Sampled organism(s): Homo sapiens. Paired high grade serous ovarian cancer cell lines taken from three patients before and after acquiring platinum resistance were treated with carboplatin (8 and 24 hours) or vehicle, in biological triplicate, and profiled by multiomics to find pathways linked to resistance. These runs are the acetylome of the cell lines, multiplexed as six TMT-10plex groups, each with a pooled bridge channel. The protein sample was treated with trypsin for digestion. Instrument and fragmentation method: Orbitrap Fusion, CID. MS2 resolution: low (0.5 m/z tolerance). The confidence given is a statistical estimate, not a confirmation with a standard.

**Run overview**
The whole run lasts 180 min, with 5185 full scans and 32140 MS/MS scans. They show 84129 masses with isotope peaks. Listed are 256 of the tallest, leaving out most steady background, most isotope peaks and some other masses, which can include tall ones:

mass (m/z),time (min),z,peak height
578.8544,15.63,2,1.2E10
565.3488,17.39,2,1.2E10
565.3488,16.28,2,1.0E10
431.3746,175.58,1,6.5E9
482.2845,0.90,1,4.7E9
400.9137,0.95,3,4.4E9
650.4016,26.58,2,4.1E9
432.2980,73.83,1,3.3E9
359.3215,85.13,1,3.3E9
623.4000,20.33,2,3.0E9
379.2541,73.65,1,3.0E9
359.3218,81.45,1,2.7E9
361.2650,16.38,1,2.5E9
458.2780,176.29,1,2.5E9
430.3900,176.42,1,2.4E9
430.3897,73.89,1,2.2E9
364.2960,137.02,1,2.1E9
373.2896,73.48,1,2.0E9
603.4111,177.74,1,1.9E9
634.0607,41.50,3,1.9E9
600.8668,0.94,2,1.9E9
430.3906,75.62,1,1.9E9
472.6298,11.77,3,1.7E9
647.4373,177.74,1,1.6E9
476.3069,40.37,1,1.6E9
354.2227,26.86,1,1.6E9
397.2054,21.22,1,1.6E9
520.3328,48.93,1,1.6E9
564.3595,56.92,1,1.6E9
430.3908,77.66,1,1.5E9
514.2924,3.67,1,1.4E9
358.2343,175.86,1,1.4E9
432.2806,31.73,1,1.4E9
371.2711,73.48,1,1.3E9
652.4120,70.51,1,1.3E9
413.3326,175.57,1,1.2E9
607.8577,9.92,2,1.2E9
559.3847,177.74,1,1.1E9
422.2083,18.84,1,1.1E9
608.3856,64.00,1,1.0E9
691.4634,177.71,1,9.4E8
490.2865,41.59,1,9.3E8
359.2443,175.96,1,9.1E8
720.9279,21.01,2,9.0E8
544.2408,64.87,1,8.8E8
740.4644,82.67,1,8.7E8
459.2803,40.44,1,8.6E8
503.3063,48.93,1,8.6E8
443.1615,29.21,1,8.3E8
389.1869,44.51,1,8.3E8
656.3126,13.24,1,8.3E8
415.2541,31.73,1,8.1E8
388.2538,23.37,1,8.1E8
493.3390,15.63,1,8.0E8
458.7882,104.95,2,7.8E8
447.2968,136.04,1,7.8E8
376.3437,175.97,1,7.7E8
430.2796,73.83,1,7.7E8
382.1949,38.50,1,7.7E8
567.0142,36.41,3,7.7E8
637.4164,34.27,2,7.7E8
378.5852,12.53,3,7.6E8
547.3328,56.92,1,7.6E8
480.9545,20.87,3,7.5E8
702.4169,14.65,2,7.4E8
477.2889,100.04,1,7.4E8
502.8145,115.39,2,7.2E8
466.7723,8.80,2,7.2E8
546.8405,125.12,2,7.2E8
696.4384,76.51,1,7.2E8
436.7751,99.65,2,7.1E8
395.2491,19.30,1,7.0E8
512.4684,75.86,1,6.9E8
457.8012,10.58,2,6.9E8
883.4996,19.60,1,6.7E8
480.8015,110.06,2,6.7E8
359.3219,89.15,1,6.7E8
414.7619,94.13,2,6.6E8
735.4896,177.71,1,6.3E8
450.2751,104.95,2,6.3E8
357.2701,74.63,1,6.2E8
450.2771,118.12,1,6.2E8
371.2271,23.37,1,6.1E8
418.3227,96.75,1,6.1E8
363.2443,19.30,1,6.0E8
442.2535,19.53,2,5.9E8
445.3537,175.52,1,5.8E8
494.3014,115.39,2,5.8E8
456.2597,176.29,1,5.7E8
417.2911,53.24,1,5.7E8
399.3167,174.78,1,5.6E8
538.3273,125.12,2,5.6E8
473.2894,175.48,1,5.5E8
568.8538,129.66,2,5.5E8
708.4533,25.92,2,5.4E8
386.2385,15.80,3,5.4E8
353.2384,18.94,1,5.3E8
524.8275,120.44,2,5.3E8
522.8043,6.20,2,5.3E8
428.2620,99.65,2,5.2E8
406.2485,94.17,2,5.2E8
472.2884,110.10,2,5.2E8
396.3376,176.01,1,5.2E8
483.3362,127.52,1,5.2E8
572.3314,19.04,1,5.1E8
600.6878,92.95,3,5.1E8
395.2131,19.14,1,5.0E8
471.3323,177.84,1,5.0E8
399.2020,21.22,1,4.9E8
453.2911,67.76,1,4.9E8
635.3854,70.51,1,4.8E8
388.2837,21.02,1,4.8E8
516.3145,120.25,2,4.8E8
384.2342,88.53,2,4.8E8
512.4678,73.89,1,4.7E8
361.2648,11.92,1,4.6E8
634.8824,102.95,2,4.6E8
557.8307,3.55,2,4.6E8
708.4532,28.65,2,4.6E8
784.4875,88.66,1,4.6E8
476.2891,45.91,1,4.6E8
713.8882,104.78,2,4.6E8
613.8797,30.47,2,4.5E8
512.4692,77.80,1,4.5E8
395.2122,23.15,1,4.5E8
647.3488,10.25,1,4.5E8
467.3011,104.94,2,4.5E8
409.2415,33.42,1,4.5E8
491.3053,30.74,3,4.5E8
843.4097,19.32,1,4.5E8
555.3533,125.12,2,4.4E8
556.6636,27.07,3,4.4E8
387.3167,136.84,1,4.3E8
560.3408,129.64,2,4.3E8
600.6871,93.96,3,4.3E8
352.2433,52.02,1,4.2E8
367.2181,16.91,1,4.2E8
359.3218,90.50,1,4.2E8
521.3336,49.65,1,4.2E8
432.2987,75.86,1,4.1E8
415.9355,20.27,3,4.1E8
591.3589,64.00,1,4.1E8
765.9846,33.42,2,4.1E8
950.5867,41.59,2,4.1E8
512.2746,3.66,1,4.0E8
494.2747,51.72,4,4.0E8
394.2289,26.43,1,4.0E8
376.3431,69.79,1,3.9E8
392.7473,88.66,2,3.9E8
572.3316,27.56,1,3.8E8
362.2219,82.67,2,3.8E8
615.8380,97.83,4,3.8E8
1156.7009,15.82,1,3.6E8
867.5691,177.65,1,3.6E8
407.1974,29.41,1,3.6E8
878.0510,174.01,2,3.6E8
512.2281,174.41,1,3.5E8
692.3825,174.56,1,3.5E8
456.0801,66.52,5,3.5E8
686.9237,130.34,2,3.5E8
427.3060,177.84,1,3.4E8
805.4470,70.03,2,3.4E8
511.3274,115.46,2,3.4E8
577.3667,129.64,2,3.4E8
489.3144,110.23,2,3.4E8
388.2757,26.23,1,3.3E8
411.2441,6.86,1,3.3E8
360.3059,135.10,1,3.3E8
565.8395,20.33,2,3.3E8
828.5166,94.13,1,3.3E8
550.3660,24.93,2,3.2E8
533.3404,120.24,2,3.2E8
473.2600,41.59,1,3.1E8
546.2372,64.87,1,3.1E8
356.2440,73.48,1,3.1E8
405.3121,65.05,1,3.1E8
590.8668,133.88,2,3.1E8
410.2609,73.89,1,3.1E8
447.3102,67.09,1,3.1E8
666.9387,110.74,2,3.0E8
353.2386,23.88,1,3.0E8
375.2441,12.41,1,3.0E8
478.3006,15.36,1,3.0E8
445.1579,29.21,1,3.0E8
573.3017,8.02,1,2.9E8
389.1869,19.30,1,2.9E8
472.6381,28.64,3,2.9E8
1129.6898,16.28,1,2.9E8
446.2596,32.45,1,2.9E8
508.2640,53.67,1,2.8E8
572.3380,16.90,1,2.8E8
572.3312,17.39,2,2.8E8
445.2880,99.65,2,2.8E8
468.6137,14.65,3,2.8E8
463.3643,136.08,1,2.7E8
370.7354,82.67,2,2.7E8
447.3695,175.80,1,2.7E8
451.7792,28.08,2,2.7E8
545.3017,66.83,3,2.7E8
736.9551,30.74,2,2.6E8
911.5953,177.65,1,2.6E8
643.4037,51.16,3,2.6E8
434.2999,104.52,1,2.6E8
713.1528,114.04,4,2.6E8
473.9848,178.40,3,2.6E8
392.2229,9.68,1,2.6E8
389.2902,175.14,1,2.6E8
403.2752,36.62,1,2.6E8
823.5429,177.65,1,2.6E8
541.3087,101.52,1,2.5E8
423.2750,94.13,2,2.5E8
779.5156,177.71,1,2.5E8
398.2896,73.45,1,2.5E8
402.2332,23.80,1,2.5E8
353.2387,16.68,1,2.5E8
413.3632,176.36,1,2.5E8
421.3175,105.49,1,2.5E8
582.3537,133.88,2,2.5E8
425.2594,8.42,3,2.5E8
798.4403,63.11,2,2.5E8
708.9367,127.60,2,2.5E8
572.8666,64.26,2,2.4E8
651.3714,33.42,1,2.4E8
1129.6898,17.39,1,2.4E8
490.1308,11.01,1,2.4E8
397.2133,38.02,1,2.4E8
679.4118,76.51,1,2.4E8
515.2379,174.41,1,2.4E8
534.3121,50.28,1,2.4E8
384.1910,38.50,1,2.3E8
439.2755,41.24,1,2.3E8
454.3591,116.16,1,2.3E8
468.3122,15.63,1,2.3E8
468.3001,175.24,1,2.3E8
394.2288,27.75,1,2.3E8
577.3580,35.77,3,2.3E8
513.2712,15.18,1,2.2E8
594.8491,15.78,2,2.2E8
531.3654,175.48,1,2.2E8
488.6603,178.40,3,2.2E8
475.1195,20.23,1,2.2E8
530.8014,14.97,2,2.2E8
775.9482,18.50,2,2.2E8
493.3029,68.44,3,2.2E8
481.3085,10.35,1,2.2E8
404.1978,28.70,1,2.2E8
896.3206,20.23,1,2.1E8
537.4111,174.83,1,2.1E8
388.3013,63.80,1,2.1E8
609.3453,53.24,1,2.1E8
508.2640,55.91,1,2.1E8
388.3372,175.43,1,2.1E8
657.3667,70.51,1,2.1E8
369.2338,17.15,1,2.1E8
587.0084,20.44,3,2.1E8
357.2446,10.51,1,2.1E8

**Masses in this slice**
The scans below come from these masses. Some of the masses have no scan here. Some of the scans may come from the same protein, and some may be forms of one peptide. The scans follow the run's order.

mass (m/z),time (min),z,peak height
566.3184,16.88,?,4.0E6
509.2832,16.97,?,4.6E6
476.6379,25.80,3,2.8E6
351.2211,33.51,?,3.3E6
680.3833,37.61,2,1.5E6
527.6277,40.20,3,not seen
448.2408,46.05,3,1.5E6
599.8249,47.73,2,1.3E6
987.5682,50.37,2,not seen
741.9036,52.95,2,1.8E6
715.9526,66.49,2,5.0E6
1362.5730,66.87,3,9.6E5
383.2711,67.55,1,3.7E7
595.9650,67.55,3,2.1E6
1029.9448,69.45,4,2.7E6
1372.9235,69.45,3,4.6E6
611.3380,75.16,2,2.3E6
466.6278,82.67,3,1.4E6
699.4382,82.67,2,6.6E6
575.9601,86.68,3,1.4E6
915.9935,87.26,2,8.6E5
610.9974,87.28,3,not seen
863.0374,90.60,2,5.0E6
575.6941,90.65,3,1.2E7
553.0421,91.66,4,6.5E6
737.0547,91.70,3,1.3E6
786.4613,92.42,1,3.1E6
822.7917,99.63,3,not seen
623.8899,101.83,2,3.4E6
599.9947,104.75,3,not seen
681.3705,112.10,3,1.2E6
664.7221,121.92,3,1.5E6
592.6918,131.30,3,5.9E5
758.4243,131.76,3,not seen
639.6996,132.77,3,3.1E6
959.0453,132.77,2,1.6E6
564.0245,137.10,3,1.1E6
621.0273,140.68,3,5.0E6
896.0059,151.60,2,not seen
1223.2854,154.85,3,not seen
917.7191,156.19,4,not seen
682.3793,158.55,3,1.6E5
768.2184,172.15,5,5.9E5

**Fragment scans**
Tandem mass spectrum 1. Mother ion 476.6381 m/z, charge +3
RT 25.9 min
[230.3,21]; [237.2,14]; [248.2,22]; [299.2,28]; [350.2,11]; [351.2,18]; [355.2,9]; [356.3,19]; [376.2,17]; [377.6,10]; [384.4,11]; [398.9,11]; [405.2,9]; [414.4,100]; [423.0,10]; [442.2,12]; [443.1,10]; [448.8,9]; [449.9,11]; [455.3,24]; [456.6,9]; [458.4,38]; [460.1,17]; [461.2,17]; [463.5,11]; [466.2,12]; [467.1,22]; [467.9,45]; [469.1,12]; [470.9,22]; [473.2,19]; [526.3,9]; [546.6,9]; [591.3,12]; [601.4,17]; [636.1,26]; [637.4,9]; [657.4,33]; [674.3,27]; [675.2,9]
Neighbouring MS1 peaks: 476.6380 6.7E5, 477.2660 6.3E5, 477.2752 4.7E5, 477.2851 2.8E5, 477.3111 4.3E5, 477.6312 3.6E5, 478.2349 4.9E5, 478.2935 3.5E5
Annotation: none
Likeliest peptide: unidentified

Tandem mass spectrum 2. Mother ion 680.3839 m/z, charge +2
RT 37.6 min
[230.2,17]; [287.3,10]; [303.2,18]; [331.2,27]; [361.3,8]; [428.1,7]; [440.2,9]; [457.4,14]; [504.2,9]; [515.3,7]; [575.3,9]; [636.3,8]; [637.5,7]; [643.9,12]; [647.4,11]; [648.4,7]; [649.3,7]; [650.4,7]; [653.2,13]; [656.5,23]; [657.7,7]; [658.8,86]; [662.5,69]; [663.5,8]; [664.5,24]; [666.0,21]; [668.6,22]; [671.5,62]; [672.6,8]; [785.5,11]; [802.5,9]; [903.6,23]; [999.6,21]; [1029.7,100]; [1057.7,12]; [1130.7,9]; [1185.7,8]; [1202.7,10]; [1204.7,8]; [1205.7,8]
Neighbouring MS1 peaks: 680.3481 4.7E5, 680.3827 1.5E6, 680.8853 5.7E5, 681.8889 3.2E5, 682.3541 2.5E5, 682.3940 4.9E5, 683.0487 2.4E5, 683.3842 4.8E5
Annotation: y2 +QR at 303.2, y4 +PG at 457.4, y7 +GK(+42.01)T at 785.5, y9 +PF at 1029.7, y9^2 at 515.3, b1 +(+229.16)-T at 331.2, b3 +PF at 575.3, b5 +GK(+42.01) at 802.5, b6 +T at 903.6, b8 +PG at 1057.7, b9 +Q at 1185.7, y4-NH3 at 440.2, parent-H2O^2 at 671.5
Likeliest peptide: (+229.16)-TPFGK(+42.01)TPGQR (prob. 99%)

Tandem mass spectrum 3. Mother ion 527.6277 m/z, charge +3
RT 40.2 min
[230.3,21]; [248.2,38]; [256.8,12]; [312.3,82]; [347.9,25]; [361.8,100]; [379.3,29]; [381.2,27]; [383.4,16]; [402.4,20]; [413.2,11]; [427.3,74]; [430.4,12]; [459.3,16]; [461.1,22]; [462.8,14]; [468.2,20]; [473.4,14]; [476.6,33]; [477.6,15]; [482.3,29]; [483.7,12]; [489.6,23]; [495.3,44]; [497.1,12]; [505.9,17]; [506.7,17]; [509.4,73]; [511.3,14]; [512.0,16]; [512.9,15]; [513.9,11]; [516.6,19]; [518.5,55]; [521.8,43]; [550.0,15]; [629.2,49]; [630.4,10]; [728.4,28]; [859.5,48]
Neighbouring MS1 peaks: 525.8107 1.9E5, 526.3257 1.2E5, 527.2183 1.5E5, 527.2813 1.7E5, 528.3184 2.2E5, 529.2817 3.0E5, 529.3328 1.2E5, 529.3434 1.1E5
Annotation: y3 +HAR at 383.4, y4 +V at 482.3, y5 +F at 629.2, y6 +V at 728.4, y7 +M at 859.5, y7^2 at 430.4, b3 +(+229.16)-AGH at 495.3, b3^2 at 248.2, b4^2 +Q at 312.3, b5^2 +V at 361.8, b6^2 +M at 427.3, b7^2 +V at 476.6, parent-H2O^3 at 521.8, y5+i at 630.4
Likeliest peptide: (+229.16)-AGHQVMVFVHAR (prob. 99%)

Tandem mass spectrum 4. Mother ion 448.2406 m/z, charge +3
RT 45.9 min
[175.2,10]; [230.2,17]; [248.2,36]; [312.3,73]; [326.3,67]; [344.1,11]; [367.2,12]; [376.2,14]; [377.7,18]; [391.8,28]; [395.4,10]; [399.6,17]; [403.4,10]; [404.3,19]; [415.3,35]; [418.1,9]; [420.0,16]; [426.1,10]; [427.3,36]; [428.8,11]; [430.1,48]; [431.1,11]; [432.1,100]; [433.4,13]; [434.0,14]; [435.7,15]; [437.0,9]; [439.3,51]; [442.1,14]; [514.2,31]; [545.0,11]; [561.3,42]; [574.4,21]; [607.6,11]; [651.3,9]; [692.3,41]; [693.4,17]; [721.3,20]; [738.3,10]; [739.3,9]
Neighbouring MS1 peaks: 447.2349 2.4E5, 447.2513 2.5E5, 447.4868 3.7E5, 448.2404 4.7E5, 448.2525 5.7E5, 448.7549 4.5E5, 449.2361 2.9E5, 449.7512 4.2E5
Annotation: y1 +R at 175.2, y4 +IC(+57.02)I at 561.3, y5 +M at 692.3, y6^2 +H at 415.3, b1 +(+229.16)-H at 367.2, b2 +F at 514.2, b3 +H at 651.3, b4^2 +M at 391.8, y3-H2O at 430.1, b5-H2O^2 at 439.3, b3^2 or y7^3 at 326.3, y3-H2O+i at 431.1, y5+i at 693.4
Likeliest peptide: (+229.16)-HFHMIC(+57.02)IR (prob. 95%)

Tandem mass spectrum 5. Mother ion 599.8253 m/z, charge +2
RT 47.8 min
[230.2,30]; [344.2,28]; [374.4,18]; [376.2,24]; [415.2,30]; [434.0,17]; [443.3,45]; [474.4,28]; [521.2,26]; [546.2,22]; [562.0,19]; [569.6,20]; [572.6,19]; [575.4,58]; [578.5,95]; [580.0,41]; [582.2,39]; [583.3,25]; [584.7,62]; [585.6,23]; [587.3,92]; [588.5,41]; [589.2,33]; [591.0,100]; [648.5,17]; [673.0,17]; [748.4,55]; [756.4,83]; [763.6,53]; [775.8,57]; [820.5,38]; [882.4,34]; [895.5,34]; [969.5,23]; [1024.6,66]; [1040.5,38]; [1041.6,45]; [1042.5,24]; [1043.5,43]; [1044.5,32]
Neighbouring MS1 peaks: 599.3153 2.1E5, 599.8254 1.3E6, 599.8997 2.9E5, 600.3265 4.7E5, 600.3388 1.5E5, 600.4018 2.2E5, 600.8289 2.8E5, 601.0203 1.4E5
Annotation: y7 at 882.4, b5 at 748.4, b6 +F at 895.5, b7 +E at 1024.6, parent-H2O^2 at 591.0
Likeliest peptide: (+229.16)-SGFGK(+42.01)FER (prob. 99%)

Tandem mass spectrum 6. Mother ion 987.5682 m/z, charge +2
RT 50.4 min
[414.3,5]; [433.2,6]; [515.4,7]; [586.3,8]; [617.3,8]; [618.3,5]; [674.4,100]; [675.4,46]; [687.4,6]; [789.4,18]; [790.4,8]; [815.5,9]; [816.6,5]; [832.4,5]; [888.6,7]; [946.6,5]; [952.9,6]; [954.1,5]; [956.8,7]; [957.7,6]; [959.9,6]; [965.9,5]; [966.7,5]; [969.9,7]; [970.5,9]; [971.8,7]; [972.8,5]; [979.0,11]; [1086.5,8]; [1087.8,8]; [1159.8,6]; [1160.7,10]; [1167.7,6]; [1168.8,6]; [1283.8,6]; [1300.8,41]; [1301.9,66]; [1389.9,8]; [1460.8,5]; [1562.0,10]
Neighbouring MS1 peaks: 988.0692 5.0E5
Annotation: y2 +GK(+229.16) at 433.2, y4 +PS at 617.3, y5 +G at 674.4, y6 +D at 789.4, y7 +V at 888.6, y9 +K(+42.01)T at 1159.8, b2 +(+229.16)-AI at 414.3, b3 +T at 515.4, b4 +A at 586.3, b5 +T at 687.4, b6 +Q at 815.5, b8 +K(+42.01)T at 1086.5, b10 +VD at 1300.8, b9-H2O at 1167.7, b10-NH3 at 1283.8, y5+i at 675.4, y6+i at 790.4, b6+i at 816.6
Likeliest peptide: (+229.16)-AITATQK(+42.01)TVDGPSGK(+229.16) (prob. 99%)

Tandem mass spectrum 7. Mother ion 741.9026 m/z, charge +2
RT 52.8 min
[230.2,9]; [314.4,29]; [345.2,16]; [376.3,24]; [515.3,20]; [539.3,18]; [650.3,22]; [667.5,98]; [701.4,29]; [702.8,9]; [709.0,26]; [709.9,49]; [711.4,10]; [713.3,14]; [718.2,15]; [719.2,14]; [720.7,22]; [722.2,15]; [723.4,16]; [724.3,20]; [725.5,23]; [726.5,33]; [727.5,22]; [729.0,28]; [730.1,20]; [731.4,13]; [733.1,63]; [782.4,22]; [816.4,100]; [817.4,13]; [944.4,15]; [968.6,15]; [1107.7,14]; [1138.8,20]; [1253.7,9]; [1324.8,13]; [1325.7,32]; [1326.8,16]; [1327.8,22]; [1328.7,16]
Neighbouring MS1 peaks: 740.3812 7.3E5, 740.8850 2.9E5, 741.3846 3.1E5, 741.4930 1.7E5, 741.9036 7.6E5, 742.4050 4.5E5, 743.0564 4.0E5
Annotation: y1 +K(+229.16) at 376.3, y2 +Y at 539.3, y3 +Q at 667.5, y4 +D at 782.4, y5 +W at 968.6, b1 +(+229.16)-D at 345.2, b2 +K(+42.01) at 515.3, b3 +W at 701.4, b4 +D at 816.4, b5 +Q at 944.4, y3-NH3 at 650.3, parent-H2O^2 at 733.1, b4+i at 817.4
Likeliest peptide: (+229.16)-DK(+42.01)WDQYK(+229.16) (prob. 99%)

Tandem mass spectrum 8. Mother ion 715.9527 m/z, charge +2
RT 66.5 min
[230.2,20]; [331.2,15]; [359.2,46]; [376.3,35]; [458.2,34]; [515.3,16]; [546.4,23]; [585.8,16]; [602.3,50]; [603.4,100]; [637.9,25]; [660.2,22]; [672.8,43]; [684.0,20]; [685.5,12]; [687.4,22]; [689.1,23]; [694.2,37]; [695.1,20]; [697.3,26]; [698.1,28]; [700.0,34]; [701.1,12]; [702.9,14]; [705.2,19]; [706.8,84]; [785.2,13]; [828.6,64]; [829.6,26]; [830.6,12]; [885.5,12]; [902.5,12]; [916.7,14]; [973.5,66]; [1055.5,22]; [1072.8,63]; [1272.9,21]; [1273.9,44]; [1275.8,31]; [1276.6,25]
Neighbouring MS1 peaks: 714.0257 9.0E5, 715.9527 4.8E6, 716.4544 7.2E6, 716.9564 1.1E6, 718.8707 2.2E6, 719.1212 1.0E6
Annotation: y1 +K(+229.16) at 376.3, y2 +K(+42.01) at 546.4, y3 +G at 603.4, y5 +II at 829.6, y6 +S at 916.7, y7 +G at 973.5, y8 +V at 1072.8, b1 +(+229.16)-E at 359.2, b2 +V at 458.2, b3 +G at 515.3, b4 +S at 602.3, b6 +II at 828.6, b7 +G at 885.5, b5-H2O at 697.3, a1 at 331.2, parent-H2O^2 at 706.8, y5+i at 830.6
Likeliest peptide: (+229.16)-EVGSIIGK(+42.01)K(+229.16) (prob. 99%)

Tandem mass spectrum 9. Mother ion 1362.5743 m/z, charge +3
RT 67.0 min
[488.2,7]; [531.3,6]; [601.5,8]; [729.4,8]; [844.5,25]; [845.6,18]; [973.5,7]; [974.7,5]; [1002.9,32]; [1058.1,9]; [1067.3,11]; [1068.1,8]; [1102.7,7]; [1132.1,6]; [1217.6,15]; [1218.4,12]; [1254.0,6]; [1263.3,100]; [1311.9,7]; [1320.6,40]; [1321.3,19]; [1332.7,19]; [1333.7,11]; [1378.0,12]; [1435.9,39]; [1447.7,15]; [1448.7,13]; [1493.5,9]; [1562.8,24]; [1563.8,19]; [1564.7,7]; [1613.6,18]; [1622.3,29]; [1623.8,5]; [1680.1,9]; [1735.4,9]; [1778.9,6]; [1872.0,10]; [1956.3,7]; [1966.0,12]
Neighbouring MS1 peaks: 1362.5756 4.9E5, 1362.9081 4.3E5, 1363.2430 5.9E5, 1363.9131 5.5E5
Annotation: y4 at 531.3, y17^2 at 1002.9, y18^2 +E at 1067.3, y23^2 at 1378.0, b2 +(+229.16)-EE at 488.2, b3 +I at 601.5, b4 +Q at 729.4, b5 +D at 844.5, b6 +E at 973.5, b7 +E at 1102.7, b8 +D at 1217.6, b9 +D at 1332.7, b10 +D at 1447.7, b11 +D at 1562.8, b31^2 at 1956.3, y18-H2O^2 at 1058.1, b6+i at 974.7, b8+i at 1218.4, b9+i at 1333.7, b10+i at 1448.7, b11+i at 1563.8
Likeliest peptide: (+229.16)-EEIQDEEDDDDYVEEGEEEEEEEEGGLRGEK(+42.01)R (prob. 90%)

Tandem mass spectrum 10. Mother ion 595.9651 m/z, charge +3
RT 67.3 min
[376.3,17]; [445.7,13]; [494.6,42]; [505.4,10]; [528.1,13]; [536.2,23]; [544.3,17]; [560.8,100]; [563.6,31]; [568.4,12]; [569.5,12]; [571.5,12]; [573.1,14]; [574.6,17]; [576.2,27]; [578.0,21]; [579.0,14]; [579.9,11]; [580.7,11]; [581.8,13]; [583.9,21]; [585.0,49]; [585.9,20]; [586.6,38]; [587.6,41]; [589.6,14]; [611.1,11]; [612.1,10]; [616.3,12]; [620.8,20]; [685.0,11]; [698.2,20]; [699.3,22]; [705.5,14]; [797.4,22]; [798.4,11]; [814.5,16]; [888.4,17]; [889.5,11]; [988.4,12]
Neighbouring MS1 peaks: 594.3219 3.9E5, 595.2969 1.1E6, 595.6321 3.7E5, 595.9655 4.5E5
Annotation: none
Likeliest peptide: not identified

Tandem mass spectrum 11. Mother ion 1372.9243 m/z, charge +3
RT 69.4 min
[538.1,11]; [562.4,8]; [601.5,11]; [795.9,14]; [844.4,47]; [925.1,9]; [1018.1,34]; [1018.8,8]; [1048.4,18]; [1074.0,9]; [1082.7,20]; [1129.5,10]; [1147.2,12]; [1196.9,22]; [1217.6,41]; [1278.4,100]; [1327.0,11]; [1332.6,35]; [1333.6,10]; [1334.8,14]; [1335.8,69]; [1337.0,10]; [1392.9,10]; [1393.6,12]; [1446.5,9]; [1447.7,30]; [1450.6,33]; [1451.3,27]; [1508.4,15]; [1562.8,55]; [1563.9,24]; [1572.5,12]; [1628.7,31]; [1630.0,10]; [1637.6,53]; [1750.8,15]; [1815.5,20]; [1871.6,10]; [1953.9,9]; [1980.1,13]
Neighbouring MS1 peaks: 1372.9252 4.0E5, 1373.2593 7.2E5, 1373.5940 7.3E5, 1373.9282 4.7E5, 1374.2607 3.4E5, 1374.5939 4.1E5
Compared with scan 9, this peptide measures about 31.05 Da heavier. The peaks in common include that scan's b3, b5, b8, b10 and b11. Shifted by that mass, divided by the ion's charge: that scan's y4 to 562.4 (y3 here), y17^2 to 1018.1 (y16^2 here), y18^2 to 1082.7 (y17^2 here).
Annotation: y3 +GEK(+229.16) at 562.4, y8^2 at 538.1, y12^2 at 795.9, y14^2 +EE at 925.1, y16^2 +GE at 1018.1, y17^2 +E at 1082.7, y18^2 +E at 1147.2, y19^2 +V at 1196.9, y20^2 +Y at 1278.4, y21^2 +D at 1335.8, y23^2 +DD at 1450.6, y24^2 +D at 1508.4, y25^2 +E at 1572.5, y26^2 +E at 1637.6, y29^2 +IQD at 1815.5, b3 +(+229.16)-EEI at 601.5, b5 +QD at 844.4, b8 +EED at 1217.6, b10 +DD at 1447.7, b11 +D at 1562.8, b14 +YVE at 1953.9, b30^2 at 1871.6, b9 or y10 at 1332.6, b21^2 or y22^2 at 1392.9, b11+i at 1563.9
Likeliest peptide: (+229.16)-EEIQDEEDDDDYVEEGEEEEEEEEGGLRGEK(+229.16) (prob. 99%)

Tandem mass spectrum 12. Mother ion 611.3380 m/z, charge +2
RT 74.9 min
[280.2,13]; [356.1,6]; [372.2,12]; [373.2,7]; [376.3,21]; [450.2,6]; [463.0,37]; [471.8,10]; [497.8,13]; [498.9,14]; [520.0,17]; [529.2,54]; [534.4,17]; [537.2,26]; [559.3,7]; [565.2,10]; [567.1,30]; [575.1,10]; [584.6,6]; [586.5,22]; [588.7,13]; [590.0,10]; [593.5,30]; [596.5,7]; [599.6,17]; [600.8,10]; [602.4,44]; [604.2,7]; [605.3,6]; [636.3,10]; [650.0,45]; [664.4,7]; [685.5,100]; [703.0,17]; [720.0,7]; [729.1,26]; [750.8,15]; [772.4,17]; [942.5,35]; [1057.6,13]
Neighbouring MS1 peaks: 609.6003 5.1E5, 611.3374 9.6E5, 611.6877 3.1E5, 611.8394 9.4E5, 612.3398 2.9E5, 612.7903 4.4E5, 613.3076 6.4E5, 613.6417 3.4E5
Annotation: y2 +NF at 280.2, y3 +K(+42.01) at 450.2, y4 +S at 537.2, y5 +V at 636.3, b4 at 586.5, b5 +V at 685.5, b6 +S at 772.4, b7 +K(+42.01) at 942.5, b7^2 at 471.8, b8^2 +N at 529.2, parent-H2O^2 at 602.4
Likeliest peptide: (+229.16)-ADGIVSK(+42.01)NF (prob. 99%)

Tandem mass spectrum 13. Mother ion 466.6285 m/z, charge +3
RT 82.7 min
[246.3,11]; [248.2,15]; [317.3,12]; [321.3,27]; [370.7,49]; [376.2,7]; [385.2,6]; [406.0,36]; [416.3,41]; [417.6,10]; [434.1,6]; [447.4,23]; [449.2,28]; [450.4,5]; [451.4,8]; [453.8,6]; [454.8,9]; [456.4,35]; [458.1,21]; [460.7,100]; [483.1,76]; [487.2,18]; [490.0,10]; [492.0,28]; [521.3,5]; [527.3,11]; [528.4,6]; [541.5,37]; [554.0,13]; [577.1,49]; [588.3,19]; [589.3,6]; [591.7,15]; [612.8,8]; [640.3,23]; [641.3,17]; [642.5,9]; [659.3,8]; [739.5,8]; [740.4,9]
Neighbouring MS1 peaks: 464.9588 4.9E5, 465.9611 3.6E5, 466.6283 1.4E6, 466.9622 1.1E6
Annotation: y2 +AR at 246.3, y4 +VA at 416.3, y5 +A at 487.2, y6 +T at 588.3, y7 +A at 659.3, b3 +(+229.16)-SPI at 527.3, b4 +L at 640.3, b5 +V at 739.5, b6^2 +A at 406.0, b7^2 +T at 456.4, b8^2 +A at 492.0, b10^2 +VA at 577.1, b7-H2O^2 at 447.4, b8-H2O^2 at 483.1, y3 or b1 at 317.3, y11^2 or b9^2 at 541.5, parent-H2O^3 at 460.7, y6+i at 589.3
Likeliest peptide: (+229.16)-SPILVATAVAAR (prob. 99%)

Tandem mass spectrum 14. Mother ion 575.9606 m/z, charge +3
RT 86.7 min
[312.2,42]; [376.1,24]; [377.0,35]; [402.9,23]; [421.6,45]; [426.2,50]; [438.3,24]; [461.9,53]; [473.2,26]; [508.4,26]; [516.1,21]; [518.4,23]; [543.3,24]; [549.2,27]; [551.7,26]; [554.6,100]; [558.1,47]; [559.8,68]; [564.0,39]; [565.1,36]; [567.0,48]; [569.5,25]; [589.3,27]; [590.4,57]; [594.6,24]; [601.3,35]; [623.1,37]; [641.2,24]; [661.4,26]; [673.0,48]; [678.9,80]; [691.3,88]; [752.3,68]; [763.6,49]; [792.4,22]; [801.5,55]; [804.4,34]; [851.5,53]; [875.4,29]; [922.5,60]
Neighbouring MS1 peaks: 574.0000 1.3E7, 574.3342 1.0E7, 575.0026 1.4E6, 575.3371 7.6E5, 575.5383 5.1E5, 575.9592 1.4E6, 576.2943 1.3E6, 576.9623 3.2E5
Annotation: y2 +HR at 312.2, y4 +YD at 590.4, y5 +T at 691.3, y6 +L at 804.4, y6^2 at 402.9, y7 +A at 875.4, y7^2 at 438.3, y9^2 +YV at 569.5, b3 +(+229.16)-PMM at 589.3, b4 +Y at 752.3, b5 +V at 851.5, b6 +A at 922.5, b6^2 at 461.9, b7^2 +L at 518.4, b8-H2O^2 at 559.8
Likeliest peptide: (+229.16)-PMMYVALTYDHR (prob. 99%)

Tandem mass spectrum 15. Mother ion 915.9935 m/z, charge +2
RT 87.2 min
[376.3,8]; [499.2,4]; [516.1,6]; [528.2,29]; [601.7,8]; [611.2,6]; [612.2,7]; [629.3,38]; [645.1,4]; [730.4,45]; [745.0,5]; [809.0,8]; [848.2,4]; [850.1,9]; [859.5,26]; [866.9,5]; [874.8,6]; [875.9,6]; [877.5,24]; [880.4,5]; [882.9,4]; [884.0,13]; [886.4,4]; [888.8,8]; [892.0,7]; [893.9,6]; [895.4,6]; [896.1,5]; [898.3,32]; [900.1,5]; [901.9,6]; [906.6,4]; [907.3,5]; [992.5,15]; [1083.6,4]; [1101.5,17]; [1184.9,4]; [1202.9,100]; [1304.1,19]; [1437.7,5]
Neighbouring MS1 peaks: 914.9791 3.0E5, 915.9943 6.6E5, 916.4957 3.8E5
Annotation: y1 +K(+229.16) at 376.3, y4 +PSK(+42.01) at 730.4, y5 +F at 877.5, y6 +D at 992.5, y8 +PL at 1202.9, y11^2 +NAT at 745.0, y13^2 +GA at 809.0, b6 at 528.2, b7 +T at 629.3, b11 at 1101.5, b7-H2O at 611.2, b11-H2O at 1083.6, b14-H2O at 1437.7, y5-H2O or y14^2 at 859.5
Likeliest peptide: (+42.01)-ATGANATPLDFPSK(+42.01)K(+229.16) (prob. 99%)

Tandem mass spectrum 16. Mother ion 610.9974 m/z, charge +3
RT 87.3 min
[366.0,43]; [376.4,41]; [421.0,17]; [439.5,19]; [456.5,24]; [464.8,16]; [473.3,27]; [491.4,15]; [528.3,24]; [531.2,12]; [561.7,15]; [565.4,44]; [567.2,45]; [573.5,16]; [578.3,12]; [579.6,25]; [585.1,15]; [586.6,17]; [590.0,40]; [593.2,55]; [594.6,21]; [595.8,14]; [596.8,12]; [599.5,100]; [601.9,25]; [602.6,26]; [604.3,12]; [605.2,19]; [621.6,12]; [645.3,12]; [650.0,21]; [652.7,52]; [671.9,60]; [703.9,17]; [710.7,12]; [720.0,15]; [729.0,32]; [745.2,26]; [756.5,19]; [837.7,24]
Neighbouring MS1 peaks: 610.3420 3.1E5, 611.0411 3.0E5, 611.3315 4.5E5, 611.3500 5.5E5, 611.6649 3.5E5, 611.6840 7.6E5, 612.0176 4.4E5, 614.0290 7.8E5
The same neutral mass as scan 15, in a different charge state and at about the same time. Shared peaks include scan 15's b6, y1 and y11^2.
Annotation: y1 +K(+229.16) at 376.4, y4^2 +PSK(+42.01) at 366.0, y8^2 at 601.9, y9^2 +T at 652.7, y11^2 +NA at 745.2, b6 at 528.3, parent-H2O^3 at 605.2
Likeliest peptide: (+42.01)-ATGANATPLDFPSK(+42.01)K(+229.16) (prob. 90%)

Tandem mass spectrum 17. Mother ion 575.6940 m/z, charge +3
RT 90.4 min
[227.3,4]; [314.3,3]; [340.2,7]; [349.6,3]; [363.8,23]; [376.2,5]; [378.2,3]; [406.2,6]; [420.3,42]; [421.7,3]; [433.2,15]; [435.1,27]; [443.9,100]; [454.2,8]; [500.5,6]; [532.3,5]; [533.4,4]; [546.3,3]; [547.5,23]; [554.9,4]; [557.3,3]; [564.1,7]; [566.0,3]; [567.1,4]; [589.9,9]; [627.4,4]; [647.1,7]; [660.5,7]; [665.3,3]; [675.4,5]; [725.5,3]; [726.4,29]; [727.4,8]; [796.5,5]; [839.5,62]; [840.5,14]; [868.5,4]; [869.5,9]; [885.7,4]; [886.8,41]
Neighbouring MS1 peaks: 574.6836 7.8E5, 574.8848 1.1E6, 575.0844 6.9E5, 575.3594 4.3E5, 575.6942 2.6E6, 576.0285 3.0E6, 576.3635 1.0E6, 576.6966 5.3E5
Annotation: y1 +K(+229.16) at 376.2, y2 +G at 433.2, y3 +N at 547.5, y4 +L at 660.5, y6^2 +PE at 443.9, y7^2 +I at 500.5, b4 at 627.4, b4^2 at 314.3, b5 +V at 726.4, b5^2 at 363.8, b6 +I at 839.5, b6^2 at 420.3, b9^2 +PEL at 589.9, b10^2 +N at 647.1, b11^2 +G at 675.4, y6-H2O at 868.5, y6-NH3 at 869.5, y6-H2O^2 or y6-NH3^2 at 435.1, b5+i at 727.4, b6+i at 840.5
Likeliest peptide: (+229.16)-AVGK(+42.01)VIPELNGK(+229.16) (prob. 99%)

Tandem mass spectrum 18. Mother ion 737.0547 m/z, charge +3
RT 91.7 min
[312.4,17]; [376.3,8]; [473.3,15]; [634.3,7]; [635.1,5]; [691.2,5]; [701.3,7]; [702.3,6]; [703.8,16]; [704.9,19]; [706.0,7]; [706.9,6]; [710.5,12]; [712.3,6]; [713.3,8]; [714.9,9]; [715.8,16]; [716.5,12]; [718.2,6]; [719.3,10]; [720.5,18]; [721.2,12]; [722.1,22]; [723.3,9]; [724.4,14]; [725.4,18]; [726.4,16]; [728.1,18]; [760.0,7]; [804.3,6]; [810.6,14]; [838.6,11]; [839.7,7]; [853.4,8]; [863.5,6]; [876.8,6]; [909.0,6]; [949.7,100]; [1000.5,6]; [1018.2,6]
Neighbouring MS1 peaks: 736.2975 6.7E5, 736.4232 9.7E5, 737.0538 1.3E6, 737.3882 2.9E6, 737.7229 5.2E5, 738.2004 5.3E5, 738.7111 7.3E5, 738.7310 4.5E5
Compared with scan 14, the neutral mass is about 483.28 Da heavier. The peaks in common include that scan's y2. Shifted by that mass, divided by the ion's charge: scan 14's b6^2 to 703.8 (b10^2 here), b7^2 to 760.0 (b11^2 here).
Annotation: y2 +HR at 312.4, y14^2 at 876.8, b10^2 at 703.8, b11^2 +L at 760.0, b14^2 +TYD at 949.7, b15^2 +H at 1018.2, b5 or b12^2 at 810.6
Likeliest peptide: (+229.16)-VEVRPMMYVALTYDHR (prob. 95%)

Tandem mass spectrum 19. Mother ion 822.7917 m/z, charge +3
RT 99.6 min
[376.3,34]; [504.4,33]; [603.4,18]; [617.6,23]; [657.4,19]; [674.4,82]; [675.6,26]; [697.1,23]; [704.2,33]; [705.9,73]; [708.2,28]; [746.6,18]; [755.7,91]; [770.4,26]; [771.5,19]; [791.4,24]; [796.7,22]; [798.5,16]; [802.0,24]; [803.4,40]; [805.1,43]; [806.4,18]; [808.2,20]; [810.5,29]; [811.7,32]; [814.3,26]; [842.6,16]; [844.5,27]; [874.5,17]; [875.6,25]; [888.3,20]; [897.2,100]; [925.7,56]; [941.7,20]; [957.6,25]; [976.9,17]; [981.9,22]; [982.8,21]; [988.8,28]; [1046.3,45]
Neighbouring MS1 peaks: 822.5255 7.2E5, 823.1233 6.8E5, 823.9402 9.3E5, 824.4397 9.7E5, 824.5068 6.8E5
Annotation: y1 +K(+229.16) at 376.3, y2 +Q at 504.4, y4 +GI at 674.4, y5 +K(+42.01) at 844.5, y6 +L at 957.6, y11^2 at 770.4, y12^2 +G at 798.5, y15^2 +PQM at 976.9, b10^2 at 705.9, b11^2 +V at 755.7, b12^2 +L at 811.7, b13^2 +K(+42.01) at 897.2, b14^2 +G at 925.7, b15^2 +I at 981.9, b16^2 +Q at 1046.3, y4-NH3 at 657.4, b11-H2O^2 at 746.6, y3 or b14^3 at 617.6, y4+i at 675.6
Likeliest peptide: (+229.16)-WVPQMGDHTEVLK(+42.01)GIQK(+229.16) (prob. 99%)

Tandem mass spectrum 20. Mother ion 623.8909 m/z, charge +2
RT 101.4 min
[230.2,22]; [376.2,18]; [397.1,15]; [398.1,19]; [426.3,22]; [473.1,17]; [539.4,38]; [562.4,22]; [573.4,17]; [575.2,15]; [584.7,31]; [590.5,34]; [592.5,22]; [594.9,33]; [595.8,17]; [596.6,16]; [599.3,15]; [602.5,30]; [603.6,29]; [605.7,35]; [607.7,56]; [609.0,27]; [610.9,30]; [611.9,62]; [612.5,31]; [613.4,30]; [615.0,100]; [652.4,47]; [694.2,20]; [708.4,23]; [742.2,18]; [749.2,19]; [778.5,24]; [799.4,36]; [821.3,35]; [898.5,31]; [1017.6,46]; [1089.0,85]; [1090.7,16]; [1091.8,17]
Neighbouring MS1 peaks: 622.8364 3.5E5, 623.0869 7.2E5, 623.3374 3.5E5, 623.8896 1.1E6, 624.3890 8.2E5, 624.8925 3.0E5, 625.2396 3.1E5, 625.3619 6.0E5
Annotation: y5 at 594.9, y6 +I at 708.4, y7 +L at 821.3, b2 +(+229.16)-PV at 426.3, b3 +L at 539.4, b4 +I at 652.4, b5 +F at 799.4, b6 +V at 898.5, a2 at 398.1, parent-H2O^2 at 615.0, y5+i at 595.8
Likeliest peptide: (+229.16)-PVLIFVSSR (prob. 99%)

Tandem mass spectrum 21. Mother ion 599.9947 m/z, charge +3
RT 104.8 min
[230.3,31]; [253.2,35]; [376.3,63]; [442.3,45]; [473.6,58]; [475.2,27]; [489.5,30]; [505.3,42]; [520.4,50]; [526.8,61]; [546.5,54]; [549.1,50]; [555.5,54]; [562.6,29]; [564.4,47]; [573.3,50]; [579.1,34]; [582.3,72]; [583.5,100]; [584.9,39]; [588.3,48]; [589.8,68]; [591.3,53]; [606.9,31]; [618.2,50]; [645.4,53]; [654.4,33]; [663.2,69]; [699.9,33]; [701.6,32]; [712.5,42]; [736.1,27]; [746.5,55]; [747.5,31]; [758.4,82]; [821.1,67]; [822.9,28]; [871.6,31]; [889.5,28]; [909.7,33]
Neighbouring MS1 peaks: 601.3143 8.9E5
Annotation: y4 at 564.4, y6 +GH at 758.4, y7 +M at 889.5, y8^2 +Y at 526.8, b2 +(+229.16)-FQ at 505.3, b4 +LQ at 746.5, b4+i at 747.5
Likeliest peptide: (+229.16)-FQLQYMGHYLIR (prob. 99%)

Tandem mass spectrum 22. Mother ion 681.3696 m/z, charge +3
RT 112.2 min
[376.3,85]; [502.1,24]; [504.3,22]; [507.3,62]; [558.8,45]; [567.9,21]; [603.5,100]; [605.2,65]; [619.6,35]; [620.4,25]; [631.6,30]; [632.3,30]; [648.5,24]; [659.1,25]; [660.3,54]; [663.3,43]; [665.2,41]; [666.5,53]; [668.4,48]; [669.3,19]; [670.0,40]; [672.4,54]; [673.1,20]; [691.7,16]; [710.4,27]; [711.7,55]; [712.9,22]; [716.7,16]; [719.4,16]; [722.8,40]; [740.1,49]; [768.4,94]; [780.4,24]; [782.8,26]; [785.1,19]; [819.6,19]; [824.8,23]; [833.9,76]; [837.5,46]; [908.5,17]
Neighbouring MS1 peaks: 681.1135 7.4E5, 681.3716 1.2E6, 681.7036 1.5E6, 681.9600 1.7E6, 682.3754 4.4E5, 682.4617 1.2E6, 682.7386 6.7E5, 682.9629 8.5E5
Annotation: y1 +K(+229.16) at 376.3, y2 +M at 507.3, y4 +C(+57.02)L at 780.4, y5 +G at 837.5, y6 +A at 908.5, b8^2 at 567.9, b9^2 +A at 603.5, b10^2 +G at 632.3, b11^2 +C(+57.02) at 711.7, b12^2 +L at 768.4, b13^2 +M at 833.9, y11-H2O^2 at 719.4
Likeliest peptide: (+229.16)-HGYIFSSLAGC(+57.02)LMK(+229.16) (prob. 99%)

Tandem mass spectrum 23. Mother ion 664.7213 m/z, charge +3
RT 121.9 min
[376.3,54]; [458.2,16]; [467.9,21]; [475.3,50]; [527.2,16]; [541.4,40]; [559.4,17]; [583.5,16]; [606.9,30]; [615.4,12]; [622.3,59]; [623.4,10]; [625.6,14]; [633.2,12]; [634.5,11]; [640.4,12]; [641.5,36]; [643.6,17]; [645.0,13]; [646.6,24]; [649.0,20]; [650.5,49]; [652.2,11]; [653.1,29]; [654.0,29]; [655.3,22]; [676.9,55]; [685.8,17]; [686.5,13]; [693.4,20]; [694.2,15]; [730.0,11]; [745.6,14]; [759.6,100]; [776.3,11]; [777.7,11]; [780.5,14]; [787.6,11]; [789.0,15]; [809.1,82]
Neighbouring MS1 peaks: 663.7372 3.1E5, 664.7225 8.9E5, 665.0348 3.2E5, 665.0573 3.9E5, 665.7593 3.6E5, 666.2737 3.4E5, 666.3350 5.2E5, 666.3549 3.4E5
Annotation: y1 +K(+229.16) at 376.3, y2 +V at 475.3, y3 +F at 622.3, y4 +A at 693.4, y5 +S at 780.5, b6^2 at 467.9, b7^2 +F at 541.4, b8^2 +M at 606.9, b9^2 +S at 650.5, b10^2 +A at 685.8, b11^2 +F at 759.6, b12^2 +V at 809.1, b9-H2O^2 at 641.5, b10-H2O^2 at 676.9, y3+i at 623.4
Likeliest peptide: (+229.16)-HNLK(+42.01)LGFMSAFVK(+229.16) (prob. 99%)

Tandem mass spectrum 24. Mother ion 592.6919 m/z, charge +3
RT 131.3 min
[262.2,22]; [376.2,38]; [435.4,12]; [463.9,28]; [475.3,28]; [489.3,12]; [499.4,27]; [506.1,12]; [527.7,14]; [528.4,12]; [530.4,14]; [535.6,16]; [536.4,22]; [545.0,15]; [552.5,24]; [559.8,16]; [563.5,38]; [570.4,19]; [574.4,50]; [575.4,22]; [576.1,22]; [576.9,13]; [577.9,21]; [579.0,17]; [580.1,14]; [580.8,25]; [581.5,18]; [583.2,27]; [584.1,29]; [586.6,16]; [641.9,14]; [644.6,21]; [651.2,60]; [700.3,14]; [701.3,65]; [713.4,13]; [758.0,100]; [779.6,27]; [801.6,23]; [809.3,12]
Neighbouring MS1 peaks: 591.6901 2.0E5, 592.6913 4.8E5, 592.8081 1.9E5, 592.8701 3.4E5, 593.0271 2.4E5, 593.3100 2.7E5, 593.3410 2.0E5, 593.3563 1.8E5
Annotation: y2 +SR at 262.2, y5 +YIL at 651.2, y7 +GA at 779.6, b5 at 713.4, b8^2 +GVG at 463.9, b9^2 +A at 499.4, b11^2 +GA at 563.5, b13^2 +YI at 701.3, b14^2 +L at 758.0, b15^2 +S at 801.6
Likeliest peptide: (+229.16)-SIIGIGVGAGAYILSR (prob. 90%)

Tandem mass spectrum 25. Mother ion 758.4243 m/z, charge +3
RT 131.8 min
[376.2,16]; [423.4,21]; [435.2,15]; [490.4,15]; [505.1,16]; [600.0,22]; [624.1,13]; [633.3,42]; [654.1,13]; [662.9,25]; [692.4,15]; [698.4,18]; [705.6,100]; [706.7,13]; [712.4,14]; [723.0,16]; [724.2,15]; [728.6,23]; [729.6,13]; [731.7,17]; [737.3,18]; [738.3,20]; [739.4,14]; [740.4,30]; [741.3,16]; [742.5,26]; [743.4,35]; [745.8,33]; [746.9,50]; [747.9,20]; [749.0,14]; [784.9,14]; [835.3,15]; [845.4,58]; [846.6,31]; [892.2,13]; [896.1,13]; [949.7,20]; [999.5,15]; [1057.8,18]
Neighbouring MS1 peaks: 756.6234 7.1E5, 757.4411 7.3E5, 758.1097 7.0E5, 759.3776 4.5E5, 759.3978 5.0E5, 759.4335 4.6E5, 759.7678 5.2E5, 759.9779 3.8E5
Annotation: y5 at 737.3, y7 +VL at 949.7, y12^2 at 784.9, b9^2 at 662.9, b10^2 +V at 712.4
Likeliest peptide: (+229.16)-LHLIYLINDVLHHC(+57.02)QR (prob. 90%)

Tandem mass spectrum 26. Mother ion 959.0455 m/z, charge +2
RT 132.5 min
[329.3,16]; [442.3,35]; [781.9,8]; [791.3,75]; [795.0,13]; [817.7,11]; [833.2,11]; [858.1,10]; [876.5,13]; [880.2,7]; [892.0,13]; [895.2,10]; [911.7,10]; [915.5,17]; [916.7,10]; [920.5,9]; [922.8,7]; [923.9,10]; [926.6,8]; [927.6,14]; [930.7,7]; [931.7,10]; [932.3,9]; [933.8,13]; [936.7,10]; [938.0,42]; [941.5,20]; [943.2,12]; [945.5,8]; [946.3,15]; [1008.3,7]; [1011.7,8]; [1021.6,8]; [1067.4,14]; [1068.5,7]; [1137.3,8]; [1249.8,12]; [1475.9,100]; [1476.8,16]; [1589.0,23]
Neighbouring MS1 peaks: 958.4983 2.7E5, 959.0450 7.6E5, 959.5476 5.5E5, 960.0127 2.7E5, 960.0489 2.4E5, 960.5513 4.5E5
Annotation: y11 at 1249.8, y13 +PE at 1475.9, y14 +I at 1589.0, y14^2 at 795.0, b1 +(+229.16)-V at 329.3, b2 +I at 442.3, y13+i at 1476.8
Likeliest peptide: (+229.16)-VIPELNGK(+42.01)LTGMAFR (prob. 90%)

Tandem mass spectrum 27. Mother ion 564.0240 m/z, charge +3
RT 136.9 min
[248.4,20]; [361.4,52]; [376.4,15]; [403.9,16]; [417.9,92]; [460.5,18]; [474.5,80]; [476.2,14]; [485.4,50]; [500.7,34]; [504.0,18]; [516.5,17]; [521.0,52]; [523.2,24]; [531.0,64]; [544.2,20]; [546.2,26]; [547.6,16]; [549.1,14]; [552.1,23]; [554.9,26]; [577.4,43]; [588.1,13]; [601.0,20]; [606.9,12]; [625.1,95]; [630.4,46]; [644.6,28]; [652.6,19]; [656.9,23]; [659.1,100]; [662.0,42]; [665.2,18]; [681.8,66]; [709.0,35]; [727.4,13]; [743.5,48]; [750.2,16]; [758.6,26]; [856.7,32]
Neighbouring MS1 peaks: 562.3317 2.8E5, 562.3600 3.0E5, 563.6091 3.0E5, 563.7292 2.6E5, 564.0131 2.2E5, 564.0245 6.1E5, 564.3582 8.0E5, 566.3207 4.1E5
Annotation: y4 at 516.5, y5 +N at 630.4, y6 +L at 743.5, y7 +I at 856.7, y8^2 +L at 485.4, y10^2 +AL at 577.4, b5^2 at 361.4, b6^2 +L at 417.9, b7^2 +I at 474.5, b8^2 +L at 531.0, b9^2 +N at 588.1, b10^2 +E at 652.6, b11^2 +L at 709.0, b12^2 +V at 758.6
Likeliest peptide: (+229.16)-IHGALLILNELVR (prob. 99%)

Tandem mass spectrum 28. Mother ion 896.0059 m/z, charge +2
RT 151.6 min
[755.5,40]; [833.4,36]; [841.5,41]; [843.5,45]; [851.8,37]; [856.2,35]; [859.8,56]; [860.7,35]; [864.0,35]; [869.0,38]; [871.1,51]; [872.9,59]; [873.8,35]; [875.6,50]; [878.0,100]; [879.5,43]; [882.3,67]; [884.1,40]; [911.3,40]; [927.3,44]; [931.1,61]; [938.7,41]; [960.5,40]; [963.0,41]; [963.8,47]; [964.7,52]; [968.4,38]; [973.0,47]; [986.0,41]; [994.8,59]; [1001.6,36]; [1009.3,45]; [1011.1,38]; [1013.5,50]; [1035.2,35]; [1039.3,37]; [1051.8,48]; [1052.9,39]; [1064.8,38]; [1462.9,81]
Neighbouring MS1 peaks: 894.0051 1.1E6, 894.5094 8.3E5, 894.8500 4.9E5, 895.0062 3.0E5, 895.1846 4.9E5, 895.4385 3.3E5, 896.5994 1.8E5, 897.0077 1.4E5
Annotation: none
Likeliest peptide: none found

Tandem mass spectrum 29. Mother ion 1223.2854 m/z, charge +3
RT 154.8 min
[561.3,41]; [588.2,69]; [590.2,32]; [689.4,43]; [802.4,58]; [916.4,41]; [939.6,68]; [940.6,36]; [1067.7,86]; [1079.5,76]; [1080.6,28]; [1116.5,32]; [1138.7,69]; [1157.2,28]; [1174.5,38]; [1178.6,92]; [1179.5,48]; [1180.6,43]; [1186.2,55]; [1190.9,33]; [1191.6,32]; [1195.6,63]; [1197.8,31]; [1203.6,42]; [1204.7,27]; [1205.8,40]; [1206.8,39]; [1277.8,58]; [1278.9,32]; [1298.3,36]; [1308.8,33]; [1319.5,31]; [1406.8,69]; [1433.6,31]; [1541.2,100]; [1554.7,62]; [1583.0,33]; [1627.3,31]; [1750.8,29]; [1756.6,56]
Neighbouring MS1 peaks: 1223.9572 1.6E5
Annotation: y4 at 561.3, y5 +Q at 689.4, y6 +L at 802.4, y7 +H at 939.6, y9 +GA at 1067.7, y10 +A at 1138.7, y11 +K(+42.01) at 1308.8, y28^2 at 1541.2, y30^2 +GD at 1627.3, b3 +(+229.16)-WGD at 588.2, b7 at 916.4, b8 +Y at 1079.5, b9 +V at 1178.6, b11 +VE at 1406.8, b15 at 1750.8, b19^2 at 1116.5, b25^2 at 1433.6, b27^2 +LQ at 1554.7, b28^2 +G at 1583.0, y7+i at 940.6, b8+i at 1080.6, b9+i at 1179.5
Likeliest peptide: (+229.16)-WGDAGAEYVVESTGVFTTMEK(+42.01)AGAHLQGGAK(+229.16) (prob. 99%)

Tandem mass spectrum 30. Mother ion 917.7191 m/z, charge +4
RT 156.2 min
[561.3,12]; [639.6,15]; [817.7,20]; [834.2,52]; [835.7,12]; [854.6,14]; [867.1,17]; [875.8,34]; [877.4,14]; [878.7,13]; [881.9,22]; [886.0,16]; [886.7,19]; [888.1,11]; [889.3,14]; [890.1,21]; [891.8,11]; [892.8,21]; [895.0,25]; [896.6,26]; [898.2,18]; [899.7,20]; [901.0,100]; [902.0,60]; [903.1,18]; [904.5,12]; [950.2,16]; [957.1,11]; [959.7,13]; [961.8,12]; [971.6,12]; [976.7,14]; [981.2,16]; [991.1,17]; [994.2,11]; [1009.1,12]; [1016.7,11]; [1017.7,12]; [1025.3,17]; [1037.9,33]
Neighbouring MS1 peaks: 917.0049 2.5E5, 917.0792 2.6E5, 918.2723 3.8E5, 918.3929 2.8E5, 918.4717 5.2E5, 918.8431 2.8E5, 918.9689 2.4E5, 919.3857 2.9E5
Annotation: y4 at 561.3, y15^2 at 886.0, y16^2 +F at 959.7, y17^2 +V at 1009.1, y18^2 +G at 1037.9, b15^2 at 875.8
Likeliest peptide: (+229.16)-WGDAGAEYVVESTGVFTTMEK(+42.01)AGAHLQGGAK(+229.16) (prob. 60%)

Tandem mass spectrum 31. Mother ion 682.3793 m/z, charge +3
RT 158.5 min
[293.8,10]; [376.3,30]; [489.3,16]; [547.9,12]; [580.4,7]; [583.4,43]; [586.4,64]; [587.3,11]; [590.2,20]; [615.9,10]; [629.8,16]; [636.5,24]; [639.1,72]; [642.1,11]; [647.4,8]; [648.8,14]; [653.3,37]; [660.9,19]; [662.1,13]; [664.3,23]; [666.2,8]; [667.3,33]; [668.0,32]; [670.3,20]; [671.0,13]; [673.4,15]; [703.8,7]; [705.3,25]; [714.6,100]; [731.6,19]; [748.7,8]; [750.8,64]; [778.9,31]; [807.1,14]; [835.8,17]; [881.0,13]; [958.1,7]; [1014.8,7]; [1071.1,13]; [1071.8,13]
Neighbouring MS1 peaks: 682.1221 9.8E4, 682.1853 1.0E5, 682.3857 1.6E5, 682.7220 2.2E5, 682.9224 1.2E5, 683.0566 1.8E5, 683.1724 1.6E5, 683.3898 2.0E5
Annotation: y1 +K(+229.16) at 376.3, y2 +L at 489.3, y3 +M(+15.99) at 636.5, b7^2 at 547.9, b8^2 +A at 583.4, b9^2 +M at 648.8, b10^2 +I at 705.3, b11^2 +M(+15.99) at 778.9, b12^2 +L at 835.8, y4-H2O at 731.6
Likeliest peptide: (+229.16)-ENTYPFLAMIM(+15.99)LK(+229.16) (prob. 90%)

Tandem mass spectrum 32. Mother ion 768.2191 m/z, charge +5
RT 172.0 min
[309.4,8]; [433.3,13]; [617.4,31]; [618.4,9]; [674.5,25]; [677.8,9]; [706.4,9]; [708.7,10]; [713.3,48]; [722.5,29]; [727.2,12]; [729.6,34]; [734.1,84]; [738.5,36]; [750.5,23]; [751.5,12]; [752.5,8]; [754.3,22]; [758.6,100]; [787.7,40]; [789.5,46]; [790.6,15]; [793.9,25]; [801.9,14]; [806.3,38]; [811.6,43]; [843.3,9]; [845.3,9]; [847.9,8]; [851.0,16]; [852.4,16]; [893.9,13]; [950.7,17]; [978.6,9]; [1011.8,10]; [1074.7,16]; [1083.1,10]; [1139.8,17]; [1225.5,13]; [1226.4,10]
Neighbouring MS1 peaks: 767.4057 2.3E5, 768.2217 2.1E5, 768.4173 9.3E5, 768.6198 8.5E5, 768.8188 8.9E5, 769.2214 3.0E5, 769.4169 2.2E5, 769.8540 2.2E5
Relative to scan 6, this peptide measures about 1862.94 Da heavier. Shared peaks include scan 6's y2, y4, y5 and y6.
Annotation: y2 +GK(+229.16) at 433.3, y4 +PS at 617.4, y4^2 at 309.4, y5 +G at 674.5, y6 +D at 789.5, b10^2 at 677.8, b16^2 at 978.6, b21^2 at 1225.5, b22^3 +T at 851.0, b23^3 +Q at 893.9, y4+i at 618.4, y6+i at 790.6
Likeliest peptide: (+229.16)-VIHDNFGIVEGLMTTVHAITATQK(+42.01)TVDGPSGK(+229.16) (prob. 90%)

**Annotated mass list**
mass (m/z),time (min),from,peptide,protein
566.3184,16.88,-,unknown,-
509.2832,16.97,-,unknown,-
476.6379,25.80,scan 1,unknown,-
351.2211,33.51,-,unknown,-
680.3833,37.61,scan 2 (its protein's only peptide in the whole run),(+229.16)-TPFGK(+42.01)TPGQR,SPIN1 (rests on one peptide)
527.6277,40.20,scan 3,(+229.16)-AGHQVMVFVHAR,ASCC3
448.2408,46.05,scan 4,(+229.16)-HFHMIC(+57.02)IR,MRGBP
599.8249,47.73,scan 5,(+229.16)-SGFGK(+42.01)FER,DDX3X
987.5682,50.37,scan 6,(+229.16)-AITATQK(+42.01)TVDGPSGK(+229.16),GAPDH
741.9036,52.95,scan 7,(+229.16)-DK(+42.01)WDQYK(+229.16),CHERP
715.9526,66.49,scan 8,(+229.16)-EVGSIIGK(+42.01)K(+229.16),PCBP1 (or a close relative)
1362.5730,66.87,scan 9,(+229.16)-EEIQDEEDDDDYVEEGEEEEEEEEGGLRGEK(+42.01)R,ANP32E
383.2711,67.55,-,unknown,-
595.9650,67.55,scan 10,unknown,-
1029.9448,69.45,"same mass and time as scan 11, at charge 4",(+229.16)-EEIQDEEDDDDYVEEGEEEEEEEEGGLRGEK(+229.16),ANP32E
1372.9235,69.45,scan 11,(+229.16)-EEIQDEEDDDDYVEEGEEEEEEEEGGLRGEK(+229.16),ANP32E
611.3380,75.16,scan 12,(+229.16)-ADGIVSK(+42.01)NF,RPS21
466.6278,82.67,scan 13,(+229.16)-SPILVATAVAAR,DDX3X (or a close relative)
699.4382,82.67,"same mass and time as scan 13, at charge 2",(+229.16)-SPILVATAVAAR,DDX3X (or a close relative)
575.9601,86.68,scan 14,(+229.16)-PMMYVALTYDHR,DLST
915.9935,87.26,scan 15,(+42.01)-ATGANATPLDFPSK(+42.01)K(+229.16),SF1
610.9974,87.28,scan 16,(+42.01)-ATGANATPLDFPSK(+42.01)K(+229.16),SF1
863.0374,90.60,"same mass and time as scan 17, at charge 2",(+229.16)-AVGK(+42.01)VIPELNGK(+229.16),GAPDH
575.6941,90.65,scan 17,(+229.16)-AVGK(+42.01)VIPELNGK(+229.16),GAPDH
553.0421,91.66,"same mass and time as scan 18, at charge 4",(+229.16)-VEVRPMMYVALTYDHR,DLST
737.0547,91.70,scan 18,(+229.16)-VEVRPMMYVALTYDHR,DLST
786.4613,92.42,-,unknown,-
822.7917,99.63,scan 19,(+229.16)-WVPQMGDHTEVLK(+42.01)GIQK(+229.16),HMGCL
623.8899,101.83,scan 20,(+229.16)-PVLIFVSSR,ASCC3
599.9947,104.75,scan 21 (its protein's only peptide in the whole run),(+229.16)-FQLQYMGHYLIR,DDX60L (or a close relative) (rests on one peptide)
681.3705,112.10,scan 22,(+229.16)-HGYIFSSLAGC(+57.02)LMK(+229.16),EXOSC1
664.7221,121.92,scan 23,(+229.16)-HNLK(+42.01)LGFMSAFVK(+229.16),DLST
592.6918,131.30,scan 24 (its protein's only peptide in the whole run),(+229.16)-SIIGIGVGAGAYILSR,NDRG3 (rests on one peptide)
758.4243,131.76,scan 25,(+229.16)-LHLIYLINDVLHHC(+57.02)QR,CHERP
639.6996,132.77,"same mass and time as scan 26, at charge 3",(+229.16)-VIPELNGK(+42.01)LTGMAFR,GAPDH
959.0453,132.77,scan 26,(+229.16)-VIPELNGK(+42.01)LTGMAFR,GAPDH
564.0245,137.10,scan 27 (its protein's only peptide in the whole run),(+229.16)-IHGALLILNELVR,MTOR (rests on one peptide)
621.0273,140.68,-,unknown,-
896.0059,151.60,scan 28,unknown,-
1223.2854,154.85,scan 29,(+229.16)-WGDAGAEYVVESTGVFTTMEK(+42.01)AGAHLQGGAK(+229.16),GAPDH
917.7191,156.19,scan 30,(+229.16)-WGDAGAEYVVESTGVFTTMEK(+42.01)AGAHLQGGAK(+229.16) (uncertain),"GAPDH, if the peptide is right"
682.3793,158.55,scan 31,(+229.16)-ENTYPFLAMIM(+15.99)LK(+229.16),FAF2
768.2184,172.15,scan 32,(+229.16)-VIHDNFGIVEGLMTTVHAITATQK(+42.01)TVDGPSGK(+229.16),GAPDH

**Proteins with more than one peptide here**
- Scans 3 and 20: 2 peptides of Activating signal cointegrator 1 complex subunit 3 (ASCC3, Q8N3C0). These scans cover residues 714-725 and 1557-1565 of its 2202 residues.
- Scans 5 and 13: 2 peptides of ATP-dependent RNA helicase DDX3X (DDX3X, O00571). These scans cover residues 114-121 and 492-503 of its 662 residues. 1 of the peptides could also come from a close relative.
- Scans 6, 17, 26, 29 and 32: 5 peptides of Glyceraldehyde-3-phosphate dehydrogenase (GAPDH, P04406). These scans cover residues 87-117, 163-194 and 216-234 of its 335 residues. Scan 30 may belong here too.
- Scans 7 and 25: 2 peptides of Calcium homeostasis endoplasmic reticulum protein (CHERP, Q8IWX8). These scans cover residues 212-227 and 878-884 of its 916 residues.
- Scans 9 and 11: 2 peptides of Acidic leucine-rich nuclear phosphoprotein 32 family member E (ANP32E, Q9BTT0). These scans cover residues 224-255 of its 268 residues.
- Scans 14, 18 and 23: 3 peptides of Dihydrolipoyllysine-residue succinyltransferase component of 2-oxoglutarate dehydrogenase complex, mitochondrial (DLST, P36957). These scans cover residues 274-286 and 410-425 of its 453 residues.